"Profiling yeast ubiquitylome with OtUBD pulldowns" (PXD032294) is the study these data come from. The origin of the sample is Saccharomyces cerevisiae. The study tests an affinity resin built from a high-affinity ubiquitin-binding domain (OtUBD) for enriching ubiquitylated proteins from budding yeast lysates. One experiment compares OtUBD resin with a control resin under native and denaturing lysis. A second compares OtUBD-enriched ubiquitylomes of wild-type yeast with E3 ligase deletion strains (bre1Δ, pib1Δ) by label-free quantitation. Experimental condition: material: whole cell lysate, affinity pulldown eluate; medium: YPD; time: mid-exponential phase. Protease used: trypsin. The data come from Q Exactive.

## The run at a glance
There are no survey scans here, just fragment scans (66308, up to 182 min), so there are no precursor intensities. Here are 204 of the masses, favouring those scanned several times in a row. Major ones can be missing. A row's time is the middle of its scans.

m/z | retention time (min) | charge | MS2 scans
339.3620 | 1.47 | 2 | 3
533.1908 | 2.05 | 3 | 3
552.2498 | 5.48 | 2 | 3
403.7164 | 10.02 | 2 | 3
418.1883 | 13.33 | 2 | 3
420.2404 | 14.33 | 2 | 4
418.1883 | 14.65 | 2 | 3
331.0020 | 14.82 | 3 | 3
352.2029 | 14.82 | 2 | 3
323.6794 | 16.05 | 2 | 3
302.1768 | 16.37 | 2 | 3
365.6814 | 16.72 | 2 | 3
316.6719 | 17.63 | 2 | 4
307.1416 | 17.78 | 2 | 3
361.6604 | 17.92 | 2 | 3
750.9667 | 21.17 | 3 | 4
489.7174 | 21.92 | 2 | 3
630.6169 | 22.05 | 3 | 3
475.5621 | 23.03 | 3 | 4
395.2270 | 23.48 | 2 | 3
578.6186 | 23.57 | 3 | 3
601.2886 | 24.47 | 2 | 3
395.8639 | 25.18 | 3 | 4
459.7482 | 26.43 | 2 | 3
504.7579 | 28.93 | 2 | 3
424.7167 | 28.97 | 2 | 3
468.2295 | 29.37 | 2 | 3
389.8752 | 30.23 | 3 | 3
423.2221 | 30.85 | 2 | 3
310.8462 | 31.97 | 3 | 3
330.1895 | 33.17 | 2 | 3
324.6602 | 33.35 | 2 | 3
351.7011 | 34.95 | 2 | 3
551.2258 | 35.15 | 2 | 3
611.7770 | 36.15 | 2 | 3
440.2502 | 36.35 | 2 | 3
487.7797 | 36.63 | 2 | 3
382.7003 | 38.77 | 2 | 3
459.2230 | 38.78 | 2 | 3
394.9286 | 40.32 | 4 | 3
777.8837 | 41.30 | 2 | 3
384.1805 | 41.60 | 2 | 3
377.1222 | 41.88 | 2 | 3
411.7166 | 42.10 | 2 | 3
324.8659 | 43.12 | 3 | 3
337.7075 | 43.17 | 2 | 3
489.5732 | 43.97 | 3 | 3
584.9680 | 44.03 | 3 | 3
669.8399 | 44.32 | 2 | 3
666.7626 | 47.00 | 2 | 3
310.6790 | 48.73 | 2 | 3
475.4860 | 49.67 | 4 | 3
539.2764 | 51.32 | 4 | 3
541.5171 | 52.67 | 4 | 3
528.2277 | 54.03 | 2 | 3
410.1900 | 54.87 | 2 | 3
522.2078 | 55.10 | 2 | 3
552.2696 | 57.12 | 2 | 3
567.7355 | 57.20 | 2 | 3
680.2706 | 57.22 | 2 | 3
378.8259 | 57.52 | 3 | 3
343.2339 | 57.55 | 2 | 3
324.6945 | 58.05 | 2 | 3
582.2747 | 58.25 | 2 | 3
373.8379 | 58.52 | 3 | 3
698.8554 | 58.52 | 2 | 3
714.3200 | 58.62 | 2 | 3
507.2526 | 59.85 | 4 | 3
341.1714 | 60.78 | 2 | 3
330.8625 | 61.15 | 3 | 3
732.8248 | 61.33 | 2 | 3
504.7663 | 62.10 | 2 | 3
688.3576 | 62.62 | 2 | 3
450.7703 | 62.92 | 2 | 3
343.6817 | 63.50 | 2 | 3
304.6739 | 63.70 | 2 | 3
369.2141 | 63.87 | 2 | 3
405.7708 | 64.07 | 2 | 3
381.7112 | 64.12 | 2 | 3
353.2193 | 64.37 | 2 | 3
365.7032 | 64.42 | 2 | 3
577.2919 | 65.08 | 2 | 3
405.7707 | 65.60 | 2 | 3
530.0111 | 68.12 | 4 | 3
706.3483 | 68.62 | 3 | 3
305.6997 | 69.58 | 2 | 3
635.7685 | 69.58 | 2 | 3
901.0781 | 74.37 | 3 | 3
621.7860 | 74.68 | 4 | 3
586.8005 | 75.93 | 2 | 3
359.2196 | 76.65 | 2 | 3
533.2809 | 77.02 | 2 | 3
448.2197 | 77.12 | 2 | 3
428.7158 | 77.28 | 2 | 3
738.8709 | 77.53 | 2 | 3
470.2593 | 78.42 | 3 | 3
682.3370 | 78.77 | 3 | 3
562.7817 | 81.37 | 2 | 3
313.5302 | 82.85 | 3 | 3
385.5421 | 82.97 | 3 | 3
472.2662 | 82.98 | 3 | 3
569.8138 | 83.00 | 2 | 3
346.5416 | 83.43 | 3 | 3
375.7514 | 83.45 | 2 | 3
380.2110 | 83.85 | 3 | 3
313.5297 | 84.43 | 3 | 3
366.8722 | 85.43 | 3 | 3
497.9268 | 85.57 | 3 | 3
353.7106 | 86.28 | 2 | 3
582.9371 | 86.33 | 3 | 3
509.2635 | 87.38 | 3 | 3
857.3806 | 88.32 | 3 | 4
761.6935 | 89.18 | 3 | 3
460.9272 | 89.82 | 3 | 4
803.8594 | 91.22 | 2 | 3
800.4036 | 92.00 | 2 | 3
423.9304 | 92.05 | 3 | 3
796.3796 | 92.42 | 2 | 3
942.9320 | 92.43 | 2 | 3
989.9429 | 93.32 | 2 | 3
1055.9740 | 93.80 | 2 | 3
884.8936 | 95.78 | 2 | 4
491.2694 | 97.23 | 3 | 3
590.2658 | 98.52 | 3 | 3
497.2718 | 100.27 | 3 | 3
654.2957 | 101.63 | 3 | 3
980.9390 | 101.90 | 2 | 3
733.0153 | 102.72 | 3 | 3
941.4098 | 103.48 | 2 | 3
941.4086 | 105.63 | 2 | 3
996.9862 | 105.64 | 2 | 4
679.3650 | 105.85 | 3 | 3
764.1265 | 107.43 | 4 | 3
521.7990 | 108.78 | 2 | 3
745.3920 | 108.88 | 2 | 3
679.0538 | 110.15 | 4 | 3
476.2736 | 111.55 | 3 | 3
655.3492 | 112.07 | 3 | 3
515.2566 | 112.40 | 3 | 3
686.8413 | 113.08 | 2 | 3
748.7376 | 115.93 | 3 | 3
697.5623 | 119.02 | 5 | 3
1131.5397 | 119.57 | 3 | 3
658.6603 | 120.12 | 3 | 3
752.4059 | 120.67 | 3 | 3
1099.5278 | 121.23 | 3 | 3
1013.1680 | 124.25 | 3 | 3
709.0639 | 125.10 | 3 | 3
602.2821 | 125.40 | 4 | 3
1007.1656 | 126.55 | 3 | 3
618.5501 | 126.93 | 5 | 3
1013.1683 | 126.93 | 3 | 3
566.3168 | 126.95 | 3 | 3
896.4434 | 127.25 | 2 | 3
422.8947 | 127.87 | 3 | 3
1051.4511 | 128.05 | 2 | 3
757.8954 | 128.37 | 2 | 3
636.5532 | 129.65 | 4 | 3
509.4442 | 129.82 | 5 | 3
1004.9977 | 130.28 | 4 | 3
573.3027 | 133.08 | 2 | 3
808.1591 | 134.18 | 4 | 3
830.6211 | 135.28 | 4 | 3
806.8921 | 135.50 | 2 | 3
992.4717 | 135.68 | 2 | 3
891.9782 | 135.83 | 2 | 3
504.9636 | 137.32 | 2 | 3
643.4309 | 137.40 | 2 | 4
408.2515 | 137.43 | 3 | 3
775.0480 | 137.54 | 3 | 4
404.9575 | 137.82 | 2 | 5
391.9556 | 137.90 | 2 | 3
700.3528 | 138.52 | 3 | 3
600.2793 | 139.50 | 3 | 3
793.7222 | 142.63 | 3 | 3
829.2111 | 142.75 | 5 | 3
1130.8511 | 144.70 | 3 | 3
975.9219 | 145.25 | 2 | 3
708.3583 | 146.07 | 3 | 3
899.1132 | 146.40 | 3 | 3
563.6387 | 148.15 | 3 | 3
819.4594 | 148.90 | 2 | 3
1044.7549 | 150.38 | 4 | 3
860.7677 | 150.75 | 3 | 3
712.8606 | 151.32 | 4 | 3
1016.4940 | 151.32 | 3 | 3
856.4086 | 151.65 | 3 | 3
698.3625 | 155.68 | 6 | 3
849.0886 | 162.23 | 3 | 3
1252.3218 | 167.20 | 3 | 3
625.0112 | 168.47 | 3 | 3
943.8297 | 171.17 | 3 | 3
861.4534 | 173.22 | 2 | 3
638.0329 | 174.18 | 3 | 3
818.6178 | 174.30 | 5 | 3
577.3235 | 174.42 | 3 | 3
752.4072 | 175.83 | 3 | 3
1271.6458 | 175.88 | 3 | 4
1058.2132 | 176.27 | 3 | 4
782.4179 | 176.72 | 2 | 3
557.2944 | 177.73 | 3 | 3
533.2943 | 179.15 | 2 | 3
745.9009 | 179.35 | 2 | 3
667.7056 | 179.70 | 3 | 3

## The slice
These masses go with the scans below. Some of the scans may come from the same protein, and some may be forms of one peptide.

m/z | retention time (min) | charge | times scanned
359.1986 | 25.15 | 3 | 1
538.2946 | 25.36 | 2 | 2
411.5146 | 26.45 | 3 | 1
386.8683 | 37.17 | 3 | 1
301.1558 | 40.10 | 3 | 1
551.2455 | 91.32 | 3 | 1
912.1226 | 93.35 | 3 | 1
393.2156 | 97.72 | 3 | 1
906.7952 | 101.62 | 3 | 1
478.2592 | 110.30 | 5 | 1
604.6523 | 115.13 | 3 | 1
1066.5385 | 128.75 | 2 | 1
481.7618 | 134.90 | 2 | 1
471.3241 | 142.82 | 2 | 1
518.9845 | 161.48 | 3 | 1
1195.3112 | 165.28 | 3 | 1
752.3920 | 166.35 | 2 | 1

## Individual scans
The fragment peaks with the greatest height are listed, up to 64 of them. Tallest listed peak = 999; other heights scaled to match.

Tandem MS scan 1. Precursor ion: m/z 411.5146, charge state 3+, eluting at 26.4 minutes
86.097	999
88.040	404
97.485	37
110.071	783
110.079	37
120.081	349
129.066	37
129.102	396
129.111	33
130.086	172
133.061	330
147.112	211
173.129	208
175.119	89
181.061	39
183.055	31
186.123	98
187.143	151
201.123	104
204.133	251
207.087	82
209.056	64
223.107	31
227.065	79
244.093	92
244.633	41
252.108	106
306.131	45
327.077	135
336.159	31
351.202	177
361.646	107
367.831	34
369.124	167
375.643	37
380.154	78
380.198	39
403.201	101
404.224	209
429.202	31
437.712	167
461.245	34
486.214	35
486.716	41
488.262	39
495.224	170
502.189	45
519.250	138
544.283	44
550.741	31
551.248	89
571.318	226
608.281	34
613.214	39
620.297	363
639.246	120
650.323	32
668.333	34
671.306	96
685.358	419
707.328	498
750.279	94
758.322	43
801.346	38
Possible sequences:
  DQDDRDHFGK, 0.99
Fragment assignments:
86.097	999	none
88.040	404	a1
97.485	37	none
110.071	783	imm H
110.079	37	none
120.081	349	imm F
129.066	37	none
129.102	396	y1-H2O
129.111	33	none
130.086	172	y1-NH3
133.061	330	none
147.112	211	y1
173.129	208	none
175.119	89	none
181.061	39	none
183.055	31	none
186.123	98	y2-H2O
187.143	151	none
201.123	104	none
204.133	251	y2
207.087	82	none
209.056	64	none
223.107	31	none
227.065	79	b2-NH3
244.093	92	b2
244.633	41	y4^2
252.108	106	none
306.131	45	none
327.077	135	none
336.159	31	none
351.202	177	y3
361.646	107	none
367.831	34	none
369.124	167	none
375.643	37	none
380.154	78	none
380.198	39	y6^2
403.201	101	none
404.224	209	none
429.202	31	y7-NH3^2
437.712	167	y7^2
461.245	34	none
486.214	35	y8-H2O^2
486.716	41	y8-NH3^2
488.262	39	y4
495.224	170	y8^2
502.189	45	internal DDRD
519.250	138	none
544.283	44	none
550.741	31	y9-NH3^2
551.248	89	none
571.318	226	none
608.281	34	none
613.214	39	b5-NH3
620.297	363	none
639.246	120	none
650.323	32	none
668.333	34	none
671.306	96	none
685.358	419	none
707.328	498	none
750.279	94	none
758.322	43	none
801.346	38	none
Apparently also in the isolation window: ISTDGATR/2 at m/z 410.71, with y1 175.12, b2 201.12, y4 404.22, y5 519.25, y6 620.30, y7 707.33

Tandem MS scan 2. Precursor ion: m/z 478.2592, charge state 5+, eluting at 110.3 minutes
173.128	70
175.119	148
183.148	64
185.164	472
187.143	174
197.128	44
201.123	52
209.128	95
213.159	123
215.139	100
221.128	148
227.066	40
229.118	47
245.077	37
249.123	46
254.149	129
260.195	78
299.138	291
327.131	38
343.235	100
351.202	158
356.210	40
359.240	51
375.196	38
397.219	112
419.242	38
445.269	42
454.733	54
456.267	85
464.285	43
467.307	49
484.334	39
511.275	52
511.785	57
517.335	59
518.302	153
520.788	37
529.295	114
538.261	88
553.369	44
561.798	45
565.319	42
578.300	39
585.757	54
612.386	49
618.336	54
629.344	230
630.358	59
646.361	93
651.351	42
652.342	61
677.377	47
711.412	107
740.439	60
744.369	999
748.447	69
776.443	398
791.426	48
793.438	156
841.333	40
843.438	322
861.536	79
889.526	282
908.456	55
Possible sequences:
  VYRPLFIVEDDESLGHKELK, 0.90
Fragment assignments:
173.128	70	none
175.119	148	none
183.148	64	none
185.164	472	none
187.143	174	none
197.128	44	none
201.123	52	none
209.128	95	none
213.159	123	none
215.139	100	none
221.128	148	none
227.066	40	none
229.118	47	none
245.077	37	none
249.123	46	none
254.149	129	none
260.195	78	y2
299.138	291	none
327.131	38	none
343.235	100	none
351.202	158	none
356.210	40	y6^2
359.240	51	none
375.196	38	none
397.219	112	none
419.242	38	b3
445.269	42	b7^2
454.733	54	none
456.267	85	y8^2
464.285	43	none
467.307	49	none
484.334	39	none
511.275	52	none
511.785	57	y9-H2O^2
517.335	59	y4
518.302	153	none
520.788	37	y9^2
529.295	114	none
538.261	88	none
553.369	44	none
561.798	45	none
565.319	42	none
578.300	39	y10^2
585.757	54	none
612.386	49	none
618.336	54	none
629.344	230	none
630.358	59	none
646.361	93	none
651.351	42	none
652.342	61	none
677.377	47	none
711.412	107	y6
740.439	60	none
744.369	999	none
748.447	69	a6
776.443	398	b6
791.426	48	none
793.438	156	none
841.333	40	none
843.438	322	none
861.536	79	a7
889.526	282	b7
908.456	55	none

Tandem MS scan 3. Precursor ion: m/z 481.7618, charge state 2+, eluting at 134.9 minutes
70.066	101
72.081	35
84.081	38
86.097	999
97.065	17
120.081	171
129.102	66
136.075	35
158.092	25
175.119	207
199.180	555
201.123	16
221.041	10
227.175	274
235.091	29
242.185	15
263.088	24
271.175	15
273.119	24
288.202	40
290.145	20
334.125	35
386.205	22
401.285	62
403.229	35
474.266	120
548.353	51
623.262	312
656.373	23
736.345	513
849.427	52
Possible sequences:
  LLLC(+45.99)ALDR, 0.99
Fragment assignments:
70.066	101	none
72.081	35	none
84.081	38	none
86.097	999	imm L/I
97.065	17	none
120.081	171	none
129.102	66	none
136.075	35	none
158.092	25	y1-NH3
175.119	207	y1
199.180	555	a2
201.123	16	none
221.041	10	internal C(+45.99)A
227.175	274	b2
235.091	29	internal LC(+45.99)-CO
242.185	15	none
263.088	24	internal LC(+45.99)
271.175	15	none
273.119	24	y2-NH3
288.202	40	none
290.145	20	y2
334.125	35	internal LC(+45.99)A
386.205	22	y3-NH3
401.285	62	none
403.229	35	y3
474.266	120	y4
548.353	51	none
623.262	312	y5
656.373	23	none
736.345	513	y6
849.427	52	y7

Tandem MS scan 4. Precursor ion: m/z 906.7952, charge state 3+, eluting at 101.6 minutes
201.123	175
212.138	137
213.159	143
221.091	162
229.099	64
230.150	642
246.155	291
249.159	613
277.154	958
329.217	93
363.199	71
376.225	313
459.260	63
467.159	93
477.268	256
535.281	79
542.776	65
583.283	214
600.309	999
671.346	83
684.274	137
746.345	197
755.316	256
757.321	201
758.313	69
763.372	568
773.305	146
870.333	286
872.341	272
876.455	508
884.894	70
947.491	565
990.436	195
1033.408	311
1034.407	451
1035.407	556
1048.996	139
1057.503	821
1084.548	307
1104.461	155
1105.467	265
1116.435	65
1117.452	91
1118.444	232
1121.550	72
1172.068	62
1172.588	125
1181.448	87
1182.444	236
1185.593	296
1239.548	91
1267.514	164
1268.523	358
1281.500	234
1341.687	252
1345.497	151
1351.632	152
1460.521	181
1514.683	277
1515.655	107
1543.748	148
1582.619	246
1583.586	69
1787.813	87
Possible sequences:
  IYVTKPMVNESDGVTHALYPQEAR, 0.90
Fragment assignments:
201.123	175	internal VT
212.138	137	internal TK-H2O
213.159	143	none
221.091	162	none
229.099	64	internal PM
230.150	642	internal TK
246.155	291	y2
249.159	613	a2
277.154	958	b2
329.217	93	internal VTK
363.199	71	none
376.225	313	b3
459.260	63	b4-H2O
467.159	93	none
477.268	256	b4
535.281	79	none
542.776	65	y9^2
583.283	214	y5-NH3
600.309	999	y5
671.346	83	y12^2
684.274	137	none
746.345	197	y6-NH3
755.316	256	none
757.321	201	none
758.313	69	none
763.372	568	y6
773.305	146	none
870.333	286	none
872.341	272	none
876.455	508	y7
884.894	70	none
947.491	565	y8
990.436	195	none
1033.408	311	none
1034.407	451	none
1035.407	556	none
1048.996	139	y19-NH3^2
1057.503	821	y19^2
1084.548	307	y9
1104.461	155	none
1105.467	265	none
1116.435	65	none
1117.452	91	none
1118.444	232	none
1121.550	72	y20^2
1172.068	62	y21^2
1172.588	125	b21^2
1181.448	87	none
1182.444	236	none
1185.593	296	y10
1239.548	91	none
1267.514	164	none
1268.523	358	none
1281.500	234	none
1341.687	252	y12
1345.497	151	none
1351.632	152	none
1460.521	181	none
1514.683	277	none
1515.655	107	none
1543.748	148	y14
1582.619	246	none
1583.586	69	none
1787.813	87	none

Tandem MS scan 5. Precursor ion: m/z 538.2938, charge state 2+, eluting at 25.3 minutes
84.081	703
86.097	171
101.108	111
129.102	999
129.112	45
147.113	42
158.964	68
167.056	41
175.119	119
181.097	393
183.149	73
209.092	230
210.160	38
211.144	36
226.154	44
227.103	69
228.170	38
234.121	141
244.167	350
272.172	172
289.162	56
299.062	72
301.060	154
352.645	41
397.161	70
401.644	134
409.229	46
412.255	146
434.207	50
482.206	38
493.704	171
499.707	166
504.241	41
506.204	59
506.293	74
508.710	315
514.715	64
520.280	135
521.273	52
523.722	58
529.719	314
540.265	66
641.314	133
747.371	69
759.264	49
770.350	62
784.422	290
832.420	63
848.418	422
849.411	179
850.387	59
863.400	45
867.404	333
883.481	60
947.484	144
Possible sequences:
  KVTSM(+15.99)TPAPK, 0.99
Fragment assignments:
84.081	703	imm K-NH3
86.097	171	none
101.108	111	a1
129.102	999	y1-H2O
129.112	45	none
147.113	42	y1
158.964	68	none
167.056	41	none
175.119	119	none
181.097	393	none
183.149	73	none
209.092	230	none
210.160	38	b2-H2O
211.144	36	b2-NH3
226.154	44	y2-H2O
227.103	69	none
228.170	38	b2
234.121	141	none
244.167	350	y2
272.172	172	none
289.162	56	none
299.062	72	none
301.060	154	none
352.645	41	none
397.161	70	none
401.644	134	none
409.229	46	none
412.255	146	y4
434.207	50	none
482.206	38	none
493.704	171	none
499.707	166	none
504.241	41	none
506.204	59	none
506.293	74	p-CH4SO^2
508.710	315	none
514.715	64	none
520.280	135	none
521.273	52	none
523.722	58	none
529.719	314	none
540.265	66	none
641.314	133	none
747.371	69	y7
759.264	49	none
770.350	62	none
784.422	290	y8-CH4SO
832.420	63	b8
848.418	422	y8
849.411	179	none
850.387	59	none
863.400	45	none
867.404	333	none
883.481	60	none
947.484	144	y9

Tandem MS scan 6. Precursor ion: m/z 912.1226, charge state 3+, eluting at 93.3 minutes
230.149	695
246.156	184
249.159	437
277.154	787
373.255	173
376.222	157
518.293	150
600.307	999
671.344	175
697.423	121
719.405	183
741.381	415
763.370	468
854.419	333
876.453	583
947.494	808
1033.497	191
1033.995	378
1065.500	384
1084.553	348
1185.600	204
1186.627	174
Relative to scan 4, this peptide measures about 15.98 Da heavier. The peaks in common include scan 4's y2, y5, y6, y7, y8, y9, y10 and y12^2. Moved by the same mass, divided by the ion's charge: that scan's y19^2 to 1065.50.
Possible sequences:
  IYVTKPM(+15.99)VNESDGVTHALYPQEAR, 0.90
Fragment assignments:
230.149	695	internal TK
246.156	184	y2
249.159	437	a2
277.154	787	b2
373.255	173	none
376.222	157	b3
518.293	150	none
600.307	999	y5
671.344	175	y12^2
697.423	121	none
719.405	183	none
741.381	415	none
763.370	468	y6
854.419	333	none
876.453	583	y7
947.494	808	y8
1033.497	191	y19-CH4SO^2
1033.995	378	y19-CH4SO^2 13C
1065.500	384	y19^2
1084.553	348	y9
1185.600	204	y10
1186.627	174	none

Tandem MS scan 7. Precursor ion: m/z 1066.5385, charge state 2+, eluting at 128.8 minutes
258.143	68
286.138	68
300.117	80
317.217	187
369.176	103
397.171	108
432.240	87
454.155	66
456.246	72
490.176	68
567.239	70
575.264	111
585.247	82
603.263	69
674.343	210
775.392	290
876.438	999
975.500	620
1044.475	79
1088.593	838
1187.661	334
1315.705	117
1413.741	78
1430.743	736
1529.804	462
Possible sequences:
  STEN(+0.98)GIVDQVLVTTNQDGLK, 0.95
Fragment assignments:
258.143	68	none
286.138	68	internal N(+0.98)GI
300.117	80	b3-H2O
317.217	187	y3
369.176	103	none
397.171	108	none
432.240	87	y4
454.155	66	none
456.246	72	internal IVDQ
490.176	68	b5
567.239	70	none
575.264	111	a6
585.247	82	b6-H2O
603.263	69	b6
674.343	210	y6
775.392	290	y7
876.438	999	y8
975.500	620	y9
1044.475	79	b10
1088.593	838	y10
1187.661	334	y11
1315.705	117	y12
1413.741	78	y13-NH3
1430.743	736	y13
1529.804	462	y14

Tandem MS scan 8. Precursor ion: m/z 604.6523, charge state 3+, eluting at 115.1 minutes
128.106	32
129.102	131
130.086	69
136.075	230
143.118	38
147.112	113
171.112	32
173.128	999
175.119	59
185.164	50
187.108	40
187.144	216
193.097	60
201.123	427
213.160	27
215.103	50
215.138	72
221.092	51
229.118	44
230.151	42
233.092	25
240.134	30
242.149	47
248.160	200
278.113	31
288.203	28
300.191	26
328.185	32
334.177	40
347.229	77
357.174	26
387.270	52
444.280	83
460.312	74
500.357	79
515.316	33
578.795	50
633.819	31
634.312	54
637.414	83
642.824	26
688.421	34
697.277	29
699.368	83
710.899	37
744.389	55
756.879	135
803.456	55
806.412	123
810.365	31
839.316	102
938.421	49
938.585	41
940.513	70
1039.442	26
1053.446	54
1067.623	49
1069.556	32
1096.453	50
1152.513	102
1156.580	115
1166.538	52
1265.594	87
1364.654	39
Possible sequences:
  SLVDLQSEHDLDIVTK, 0.99
Fragment assignments:
128.106	32	none
129.102	131	y1-H2O
130.086	69	y1-NH3
136.075	230	none
143.118	38	none
147.112	113	y1
171.112	32	none
173.128	999	a2
175.119	59	none
185.164	50	internal LV-CO
187.108	40	internal VD-CO
187.144	216	none
193.097	60	none
201.123	427	b2
213.160	27	internal LV
215.103	50	internal VD
215.138	72	none
221.092	51	none
229.118	44	internal DL
230.151	42	y2-H2O
233.092	25	none
240.134	30	none
242.149	47	internal LQ
248.160	200	y2
278.113	31	none
288.203	28	none
300.191	26	b3
328.185	32	internal LVD
334.177	40	none
347.229	77	y3
357.174	26	internal DLQ
387.270	52	none
444.280	83	none
460.312	74	y4
500.357	79	none
515.316	33	none
578.795	50	y10^2
633.819	31	y11-H2O^2
634.312	54	y11-NH3^2
637.414	83	none
642.824	26	y11^2
688.421	34	y6
697.277	29	none
699.368	83	y12^2
710.899	37	none
744.389	55	none
756.879	135	y13^2
803.456	55	y7
806.412	123	y14^2
810.365	31	none
839.316	102	none
938.421	49	none
938.585	41	none
940.513	70	y8
1039.442	26	none
1053.446	54	none
1067.623	49	none
1069.556	32	y9
1096.453	50	none
1152.513	102	none
1156.580	115	y10
1166.538	52	none
1265.594	87	none
1364.654	39	none

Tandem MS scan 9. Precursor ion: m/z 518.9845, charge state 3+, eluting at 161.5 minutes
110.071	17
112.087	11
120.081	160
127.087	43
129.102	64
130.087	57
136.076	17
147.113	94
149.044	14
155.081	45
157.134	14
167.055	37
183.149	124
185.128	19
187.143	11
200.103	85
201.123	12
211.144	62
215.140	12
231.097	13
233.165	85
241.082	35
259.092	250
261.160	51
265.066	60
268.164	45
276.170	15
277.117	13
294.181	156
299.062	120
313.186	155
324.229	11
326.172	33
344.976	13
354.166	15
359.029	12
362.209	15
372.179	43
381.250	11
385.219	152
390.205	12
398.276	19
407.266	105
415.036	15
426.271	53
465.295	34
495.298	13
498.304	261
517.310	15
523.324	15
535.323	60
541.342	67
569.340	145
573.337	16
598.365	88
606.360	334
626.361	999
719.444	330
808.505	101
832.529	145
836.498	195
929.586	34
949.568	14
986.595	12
Possible sequences:
  RLDLAGPLLAQLFK, 0.99
Fragment assignments:
110.071	17	none
112.087	11	imm R-NH3
120.081	160	imm F
127.087	43	b2-NH3^2
129.102	64	y1-H2O
130.087	57	y1-NH3
136.076	17	none
147.113	94	y1
149.044	14	none
155.081	45	internal GP
157.134	14	internal LA-CO
167.055	37	none
183.149	124	internal PL-CO
185.128	19	internal LA
187.143	11	none
200.103	85	internal AQ
201.123	12	none
211.144	62	internal PL
215.140	12	none
231.097	13	none
233.165	85	internal LF-CO
241.082	35	none
259.092	250	none
261.160	51	internal LF
265.066	60	none
268.164	45	y4^2
276.170	15	b5-H2O^2
277.117	13	none
294.181	156	y2
299.062	120	none
313.186	155	internal LAQ
324.229	11	internal PLL
326.172	33	none
344.976	13	none
354.166	15	none
359.029	12	none
362.209	15	b7^2
372.179	43	none
381.250	11	internal GPLL
385.219	152	b3
390.205	12	none
398.276	19	none
407.266	105	y3
415.036	15	none
426.271	53	internal LLAQ
465.295	34	y8^2
495.298	13	none
498.304	261	b4
517.310	15	y4-H2O
523.324	15	internal PLLAQ
535.323	60	y4
541.342	67	a5
569.340	145	b5
573.337	16	none
598.365	88	a6
606.360	334	y5
626.361	999	b6
719.444	330	y6
808.505	101	a8
832.529	145	y7
836.498	195	b8
929.586	34	y8
949.568	14	none
986.595	12	y9

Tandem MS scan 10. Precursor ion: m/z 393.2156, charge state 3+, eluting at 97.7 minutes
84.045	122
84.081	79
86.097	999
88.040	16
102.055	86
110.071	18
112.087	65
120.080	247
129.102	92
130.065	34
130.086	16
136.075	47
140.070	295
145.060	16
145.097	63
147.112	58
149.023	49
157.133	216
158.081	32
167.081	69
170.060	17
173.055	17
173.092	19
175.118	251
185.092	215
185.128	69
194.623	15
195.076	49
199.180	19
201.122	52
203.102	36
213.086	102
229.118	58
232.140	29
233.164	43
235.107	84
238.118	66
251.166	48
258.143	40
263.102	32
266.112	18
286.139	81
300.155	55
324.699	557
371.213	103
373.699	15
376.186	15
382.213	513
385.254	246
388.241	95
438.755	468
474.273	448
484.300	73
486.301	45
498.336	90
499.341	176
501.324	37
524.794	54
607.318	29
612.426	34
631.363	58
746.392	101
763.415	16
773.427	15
Possible sequences:
  ETALDFIGRR, 0.99
Fragment assignments:
84.045	122	imm E-H2O
84.081	79	none
86.097	999	imm L/I
88.040	16	imm D
102.055	86	a1
110.071	18	none
112.087	65	imm R-NH3
120.080	247	imm F
129.102	92	none
130.065	34	none
130.086	16	none
136.075	47	none
140.070	295	none
145.060	16	none
145.097	63	internal TA-CO
147.112	58	none
149.023	49	none
157.133	216	internal AL-CO
158.081	32	none
167.081	69	none
170.060	17	none
173.055	17	none
173.092	19	internal TA
175.118	251	y1
185.092	215	none
185.128	69	internal AL
194.623	15	y3^2
195.076	49	none
199.180	19	none
201.122	52	internal LD-CO
203.102	36	a2
213.086	102	b2-H2O
229.118	58	internal LD
232.140	29	none
233.164	43	none
235.107	84	internal DF-CO
238.118	66	none
251.166	48	y4^2
258.143	40	none
263.102	32	internal DF
266.112	18	none
286.139	81	none
300.155	55	internal ALD
324.699	557	y5^2
371.213	103	y3-NH3
373.699	15	y6-NH3^2
376.186	15	internal LDF
382.213	513	y6^2
385.254	246	none
388.241	95	y3
438.755	468	y7^2
474.273	448	y8^2
484.300	73	y4-NH3
486.301	45	none
498.336	90	none
499.341	176	none
501.324	37	y4
524.794	54	y9^2
607.318	29	none
612.426	34	none
631.363	58	y5-NH3
746.392	101	y6-NH3
763.415	16	y6
773.427	15	none

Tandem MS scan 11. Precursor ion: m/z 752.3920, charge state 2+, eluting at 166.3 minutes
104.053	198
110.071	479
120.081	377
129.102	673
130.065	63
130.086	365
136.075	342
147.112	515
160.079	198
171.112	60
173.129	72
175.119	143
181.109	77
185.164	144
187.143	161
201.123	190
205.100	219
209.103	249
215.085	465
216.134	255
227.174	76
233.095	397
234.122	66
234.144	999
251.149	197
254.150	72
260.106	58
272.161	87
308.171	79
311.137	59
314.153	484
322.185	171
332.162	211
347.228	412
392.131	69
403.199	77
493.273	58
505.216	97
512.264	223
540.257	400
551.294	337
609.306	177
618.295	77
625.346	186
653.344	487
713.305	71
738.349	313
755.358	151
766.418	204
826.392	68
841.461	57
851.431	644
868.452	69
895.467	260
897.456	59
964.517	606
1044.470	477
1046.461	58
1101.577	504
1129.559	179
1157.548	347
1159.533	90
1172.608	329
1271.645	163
Possible sequences:
  MTVAHLIEC(+45.99)LLSK, 0.99
Fragment assignments:
104.053	198	imm M
110.071	479	imm H
120.081	377	none
129.102	673	y1-H2O
130.065	63	none
130.086	365	y1-NH3
136.075	342	none
147.112	515	y1
160.079	198	none
171.112	60	internal VA
173.129	72	internal TV-CO
175.119	143	none
181.109	77	internal AH-CO
185.164	144	none
187.143	161	none
201.123	190	internal TV
205.100	219	a2
209.103	249	internal AH
215.085	465	b2-H2O
216.134	255	y2-H2O
227.174	76	internal LI
233.095	397	b2
234.122	66	none
234.144	999	y2
251.149	197	internal HL
254.150	72	internal TVA-H2O
260.106	58	none
272.161	87	internal TVA
308.171	79	internal VAH
311.137	59	none
314.153	484	b3-H2O
322.185	171	internal AHL
332.162	211	b3
347.228	412	y3
392.131	69	internal IEC(+45.99)
403.199	77	b4
493.273	58	internal HLIE
505.216	97	internal LIEC(+45.99)
512.264	223	a5
540.257	400	b5
551.294	337	y9^2
609.306	177	y5
618.295	77	none
625.346	186	a6
653.344	487	b6
713.305	71	none
738.349	313	y6
755.358	151	none
766.418	204	b7
826.392	68	none
841.461	57	none
851.431	644	y7
868.452	69	none
895.467	260	b8
897.456	59	none
964.517	606	y8
1044.470	477	b9
1046.461	58	none
1101.577	504	y9
1129.559	179	a10
1157.548	347	b10
1159.533	90	none
1172.608	329	y10
1271.645	163	none

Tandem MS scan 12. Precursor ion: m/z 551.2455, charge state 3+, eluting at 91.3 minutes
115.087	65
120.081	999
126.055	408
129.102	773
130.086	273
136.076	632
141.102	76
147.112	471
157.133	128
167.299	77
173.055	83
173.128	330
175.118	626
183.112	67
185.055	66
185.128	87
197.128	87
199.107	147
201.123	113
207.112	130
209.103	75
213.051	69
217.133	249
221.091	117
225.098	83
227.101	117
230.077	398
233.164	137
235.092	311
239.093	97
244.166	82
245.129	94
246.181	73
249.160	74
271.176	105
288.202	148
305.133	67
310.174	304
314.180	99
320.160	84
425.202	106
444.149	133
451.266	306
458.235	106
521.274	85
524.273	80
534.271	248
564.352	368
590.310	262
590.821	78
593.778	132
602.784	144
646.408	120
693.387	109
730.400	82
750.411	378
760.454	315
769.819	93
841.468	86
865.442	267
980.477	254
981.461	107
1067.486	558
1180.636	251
Possible sequences:
  LC(+45.99)NAHSDN(+0.98)GELYLR, 0.99
Fragment assignments:
115.087	65	none
120.081	999	none
126.055	408	none
129.102	773	none
130.086	273	none
136.076	632	imm Y
141.102	76	none
147.112	471	none
157.133	128	none
167.299	77	none
173.055	83	none
173.128	330	none
175.118	626	y1
183.112	67	none
185.055	66	none
185.128	87	none
197.128	87	none
199.107	147	none
201.123	113	none
207.112	130	none
209.103	75	none
213.051	69	none
217.133	249	none
221.091	117	none
225.098	83	none
227.101	117	none
230.077	398	none
233.164	137	none
235.092	311	a2
239.093	97	none
244.166	82	none
245.129	94	none
246.181	73	none
249.160	74	none
271.176	105	y2-NH3
288.202	148	y2
305.133	67	none
310.174	304	none
314.180	99	none
320.160	84	none
425.202	106	none
444.149	133	none
451.266	306	y3
458.235	106	none
521.274	85	none
524.273	80	none
534.271	248	none
564.352	368	y4
590.310	262	none
590.821	78	none
593.778	132	y10-H2O^2
602.784	144	y10^2
646.408	120	none
693.387	109	y5
730.400	82	none
750.411	378	y6
760.454	315	none
769.819	93	y13^2
841.468	86	none
865.442	267	y7
980.477	254	y8
981.461	107	none
1067.486	558	y9
1180.636	251	none

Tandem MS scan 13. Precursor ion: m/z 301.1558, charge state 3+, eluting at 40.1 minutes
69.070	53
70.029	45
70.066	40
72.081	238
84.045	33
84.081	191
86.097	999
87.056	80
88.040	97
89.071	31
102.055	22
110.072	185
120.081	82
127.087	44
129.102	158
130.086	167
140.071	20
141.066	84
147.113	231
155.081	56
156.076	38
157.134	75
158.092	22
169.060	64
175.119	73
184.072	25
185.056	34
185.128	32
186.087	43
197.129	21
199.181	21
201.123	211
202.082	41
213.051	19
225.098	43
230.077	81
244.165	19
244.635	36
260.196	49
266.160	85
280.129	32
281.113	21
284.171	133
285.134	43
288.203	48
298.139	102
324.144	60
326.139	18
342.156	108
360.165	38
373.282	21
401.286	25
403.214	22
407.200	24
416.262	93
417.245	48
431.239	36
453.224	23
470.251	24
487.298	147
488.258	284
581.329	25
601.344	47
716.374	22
Possible sequences:
  ANDIGFHK, 0.99
Fragment assignments:
69.070	53	none
70.029	45	none
70.066	40	none
72.081	238	none
84.045	33	none
84.081	191	imm K-NH3
86.097	999	imm L/I
87.056	80	imm N
88.040	97	imm D
89.071	31	none
102.055	22	none
110.072	185	imm H
120.081	82	imm F
127.087	44	none
129.102	158	y1-H2O
130.086	167	y1-NH3
140.071	20	none
141.066	84	none
147.113	231	y1
155.081	56	none
156.076	38	none
157.134	75	none
158.092	22	a2
169.060	64	b2-NH3
175.119	73	none
184.072	25	none
185.056	34	none
185.128	32	none
186.087	43	b2
197.129	21	none
199.181	21	none
201.123	211	none
202.082	41	internal ND-CO
213.051	19	none
225.098	43	none
230.077	81	internal ND
244.165	19	none
244.635	36	y4^2
260.196	49	none
266.160	85	y2-H2O
280.129	32	none
281.113	21	none
284.171	133	y2
285.134	43	internal FH
288.203	48	none
298.139	102	none
324.144	60	none
326.139	18	none
342.156	108	internal GFH
360.165	38	none
373.282	21	none
401.286	25	none
403.214	22	none
407.200	24	y7-NH3^2
416.262	93	none
417.245	48	none
431.239	36	y3
453.224	23	none
470.251	24	y4-H2O
487.298	147	none
488.258	284	y4
581.329	25	none
601.344	47	y5
716.374	22	y6

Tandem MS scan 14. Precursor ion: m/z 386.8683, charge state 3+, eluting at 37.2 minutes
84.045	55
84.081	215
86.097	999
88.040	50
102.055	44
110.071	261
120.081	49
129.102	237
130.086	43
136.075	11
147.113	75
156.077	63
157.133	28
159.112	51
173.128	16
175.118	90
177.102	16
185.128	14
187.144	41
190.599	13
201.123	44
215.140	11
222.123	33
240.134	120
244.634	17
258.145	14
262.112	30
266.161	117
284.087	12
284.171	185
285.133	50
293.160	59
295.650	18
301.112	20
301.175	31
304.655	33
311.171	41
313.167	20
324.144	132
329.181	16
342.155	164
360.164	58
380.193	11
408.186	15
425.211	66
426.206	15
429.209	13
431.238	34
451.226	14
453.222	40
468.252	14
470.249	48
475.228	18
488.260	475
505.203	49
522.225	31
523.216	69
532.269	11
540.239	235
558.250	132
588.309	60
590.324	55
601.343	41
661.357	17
Compared with scan 13, this peptide measures about 257.14 Da heavier. The peaks in common include that scan's y1, y2, y3, y4, y4^2 and y5.
Possible sequences:
  EKANDIGFHK, 0.99
Fragment assignments:
84.045	55	imm E-H2O
84.081	215	imm K-NH3
86.097	999	imm L/I
88.040	50	imm D
102.055	44	a1
110.071	261	imm H
120.081	49	imm F
129.102	237	y1-H2O
130.086	43	y1-NH3
136.075	11	none
147.113	75	y1
156.077	63	none
157.133	28	none
159.112	51	none
173.128	16	none
175.118	90	none
177.102	16	none
185.128	14	none
187.144	41	none
190.599	13	none
201.123	44	none
215.140	11	none
222.123	33	none
240.134	120	b2-H2O
244.634	17	y4^2
258.145	14	b2
262.112	30	none
266.161	117	y2-H2O
284.087	12	none
284.171	185	y2
285.133	50	internal FH
293.160	59	none
295.650	18	none
301.112	20	internal AND
301.175	31	y5^2
304.655	33	none
311.171	41	b3-H2O
313.167	20	none
324.144	132	none
329.181	16	b3
342.155	164	internal GFH
360.164	58	none
380.193	11	none
408.186	15	none
425.211	66	b4-H2O
426.206	15	none
429.209	13	b8-H2O^2
431.238	34	y3
451.226	14	y8^2
453.222	40	none
468.252	14	none
470.249	48	y4-H2O
475.228	18	none
488.260	475	y4
505.203	49	none
522.225	31	none
523.216	69	none
532.269	11	none
540.239	235	b5-H2O
558.250	132	b5
588.309	60	none
590.324	55	none
601.343	41	y5
661.357	17	none

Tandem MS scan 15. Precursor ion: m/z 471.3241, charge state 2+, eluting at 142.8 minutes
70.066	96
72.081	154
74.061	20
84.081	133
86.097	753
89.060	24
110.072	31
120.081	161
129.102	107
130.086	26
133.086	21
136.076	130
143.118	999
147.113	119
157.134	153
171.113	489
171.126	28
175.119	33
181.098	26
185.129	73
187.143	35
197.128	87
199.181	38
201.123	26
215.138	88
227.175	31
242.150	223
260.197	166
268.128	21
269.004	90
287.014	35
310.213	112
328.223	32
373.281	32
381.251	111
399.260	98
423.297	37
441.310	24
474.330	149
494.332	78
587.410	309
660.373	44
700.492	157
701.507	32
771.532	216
Possible sequences:
  GLAIITILK, 0.99
Fragment assignments:
70.066	96	none
72.081	154	none
74.061	20	imm T
84.081	133	imm K-NH3
86.097	753	imm L/I
89.060	24	none
110.072	31	none
120.081	161	none
129.102	107	y1-H2O
130.086	26	y1-NH3
133.086	21	none
136.076	130	none
143.118	999	a2
147.113	119	y1
157.134	153	internal LA-CO
171.113	489	b2
171.126	28	none
175.119	33	none
181.098	26	none
185.129	73	internal LA
187.143	35	internal IT-CO
197.128	87	internal IT-H2O
199.181	38	internal II-CO
201.123	26	none
215.138	88	internal IT
227.175	31	internal II
242.150	223	b3
260.197	166	y2
268.128	21	none
269.004	90	none
287.014	35	none
310.213	112	internal IIT-H2O
328.223	32	internal IIT
373.281	32	y3
381.251	111	none
399.260	98	internal AIIT
423.297	37	none
441.310	24	internal IITI
474.330	149	y4
494.332	78	none
587.410	309	y5
660.373	44	none
700.492	157	y6
701.507	32	none
771.532	216	y7

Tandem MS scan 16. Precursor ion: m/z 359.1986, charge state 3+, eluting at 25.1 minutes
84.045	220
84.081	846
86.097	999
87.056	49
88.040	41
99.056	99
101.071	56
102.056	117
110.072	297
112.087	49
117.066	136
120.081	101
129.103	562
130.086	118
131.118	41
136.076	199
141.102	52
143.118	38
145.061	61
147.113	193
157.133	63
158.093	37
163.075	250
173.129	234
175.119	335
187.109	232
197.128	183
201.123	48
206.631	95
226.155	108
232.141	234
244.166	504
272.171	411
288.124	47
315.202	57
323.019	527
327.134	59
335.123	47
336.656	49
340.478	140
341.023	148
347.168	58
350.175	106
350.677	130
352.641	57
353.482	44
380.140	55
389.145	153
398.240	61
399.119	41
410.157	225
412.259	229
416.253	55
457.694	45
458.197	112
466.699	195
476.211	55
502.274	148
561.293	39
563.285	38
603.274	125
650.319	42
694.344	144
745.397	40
Same neutral mass as scan 5, in a different charge state and at about the same time. Shared peaks include scan 5's y1, y2 and y4.
Possible sequences:
  KVTSM(+15.99)TPAPK, 0.90
Fragment assignments:
84.045	220	none
84.081	846	imm K-NH3
86.097	999	none
87.056	49	none
88.040	41	none
99.056	99	none
101.071	56	none
102.056	117	none
110.072	297	none
112.087	49	none
117.066	136	none
120.081	101	none
129.103	562	y1-H2O
130.086	118	y1-NH3
131.118	41	none
136.076	199	none
141.102	52	none
143.118	38	none
145.061	61	none
147.113	193	y1
157.133	63	none
158.093	37	none
163.075	250	none
173.129	234	none
175.119	335	none
187.109	232	none
197.128	183	none
201.123	48	none
206.631	95	y4^2
226.155	108	y2-H2O
232.141	234	none
244.166	504	y2
272.171	411	none
288.124	47	none
315.202	57	y3
323.019	527	none
327.134	59	none
335.123	47	none
336.656	49	none
340.478	140	none
341.023	148	none
347.168	58	none
350.175	106	none
350.677	130	none
352.641	57	none
353.482	44	none
380.140	55	none
389.145	153	none
398.240	61	b4-H2O
399.119	41	none
410.157	225	none
412.259	229	y4
416.253	55	b4
457.694	45	none
458.197	112	none
466.699	195	none
476.211	55	none
502.274	148	none
561.293	39	none
563.285	38	b5
603.274	125	none
650.319	42	none
694.344	144	none
745.397	40	none

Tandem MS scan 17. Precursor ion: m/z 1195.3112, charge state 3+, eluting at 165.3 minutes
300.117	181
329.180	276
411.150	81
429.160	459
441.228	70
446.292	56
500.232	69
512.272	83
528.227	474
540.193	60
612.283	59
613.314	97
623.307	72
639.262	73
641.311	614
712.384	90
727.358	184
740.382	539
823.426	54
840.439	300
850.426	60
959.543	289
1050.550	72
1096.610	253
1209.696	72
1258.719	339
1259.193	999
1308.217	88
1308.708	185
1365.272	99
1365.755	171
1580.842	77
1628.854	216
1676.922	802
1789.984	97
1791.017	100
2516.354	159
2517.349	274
Possible sequences:
  SIQPSDEVLVPITEASQLPQELIHGTNLQSVIK, 0.90
Fragment assignments:
300.117	181	internal PSD
329.180	276	b3
411.150	81	none
429.160	459	internal PSDE
441.228	70	internal PITE
446.292	56	y4
500.232	69	none
512.272	83	none
528.227	474	internal PSDEV
540.193	60	none
612.283	59	none
613.314	97	none
623.307	72	none
639.262	73	none
641.311	614	internal PSDEVL
712.384	90	none
727.358	184	none
740.382	539	none
823.426	54	none
840.439	300	none
850.426	60	none
959.543	289	y9
1050.550	72	b10-H2O
1096.610	253	y10
1209.696	72	y11
1258.719	339	none
1259.193	999	none
1308.217	88	y24^2
1308.708	185	y24^2 13C
1365.272	99	none
1365.755	171	none
1580.842	77	none
1628.854	216	none
1676.922	802	y15
1789.984	97	y16
1791.017	100	none
2516.354	159	y23
2517.349	274	y23 13C

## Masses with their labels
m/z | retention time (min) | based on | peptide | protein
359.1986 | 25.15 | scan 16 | KVTSM(+15.99)TPAPK | RPL36A
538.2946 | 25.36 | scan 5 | KVTSM(+15.99)TPAPK | RPL36A
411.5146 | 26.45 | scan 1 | DQDDRDHFGK | RPB2
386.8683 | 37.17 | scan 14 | EKANDIGFHK | RPS29B
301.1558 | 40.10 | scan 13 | ANDIGFHK | RPS29B
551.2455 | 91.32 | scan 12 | LC(+45.99)NAHSDN(+0.98)GELYLR | NUP120
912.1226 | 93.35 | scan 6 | IYVTKPM(+15.99)VNESDGVTHALYPQEAR | RPB2
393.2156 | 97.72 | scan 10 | ETALDFIGRR | RPB2
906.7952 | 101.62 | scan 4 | IYVTKPMVNESDGVTHALYPQEAR | RPB2
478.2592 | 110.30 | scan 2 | VYRPLFIVEDDESLGHKELK | RPB2
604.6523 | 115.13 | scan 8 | SLVDLQSEHDLDIVTK | NUP120
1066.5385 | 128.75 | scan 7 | STEN(+0.98)GIVDQVLVTTNQDGLK | RPB2
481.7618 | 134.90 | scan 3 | LLLC(+45.99)ALDR | RPB2
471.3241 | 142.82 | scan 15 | GLAIITILK | LSB3
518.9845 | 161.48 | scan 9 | RLDLAGPLLAQLFK | RPB2
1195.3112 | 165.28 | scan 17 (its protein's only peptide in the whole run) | SIQPSDEVLVPITEASQLPQELIHGTNLQSVIK | TPT1 (rests on one peptide)
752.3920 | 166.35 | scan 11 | MTVAHLIEC(+45.99)LLSK | RPB2

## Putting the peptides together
- Scans 1, 2, 3, 4, 6, 7, 9, 10 and 11: 8 peptides of DNA-directed RNA polymerase II subunit RPB2 (RPB2, P08518). These scans cover residues 95-118, 328-337, 385-392, 394-403, 405-418, 633-652, 943-962 and 1021-1033 of its 1224 residues.
- Scans 8 and 12: 2 peptides of Nucleoporin NUP120 (NUP120, P35729). These scans cover residues 385-400 and 925-938 of its 1037 residues.
- Scans 13 and 14: 2 peptides of Small ribosomal subunit protein uS14B (RPS29B, P41058). These scans cover residues 45-54 of its 56 residues.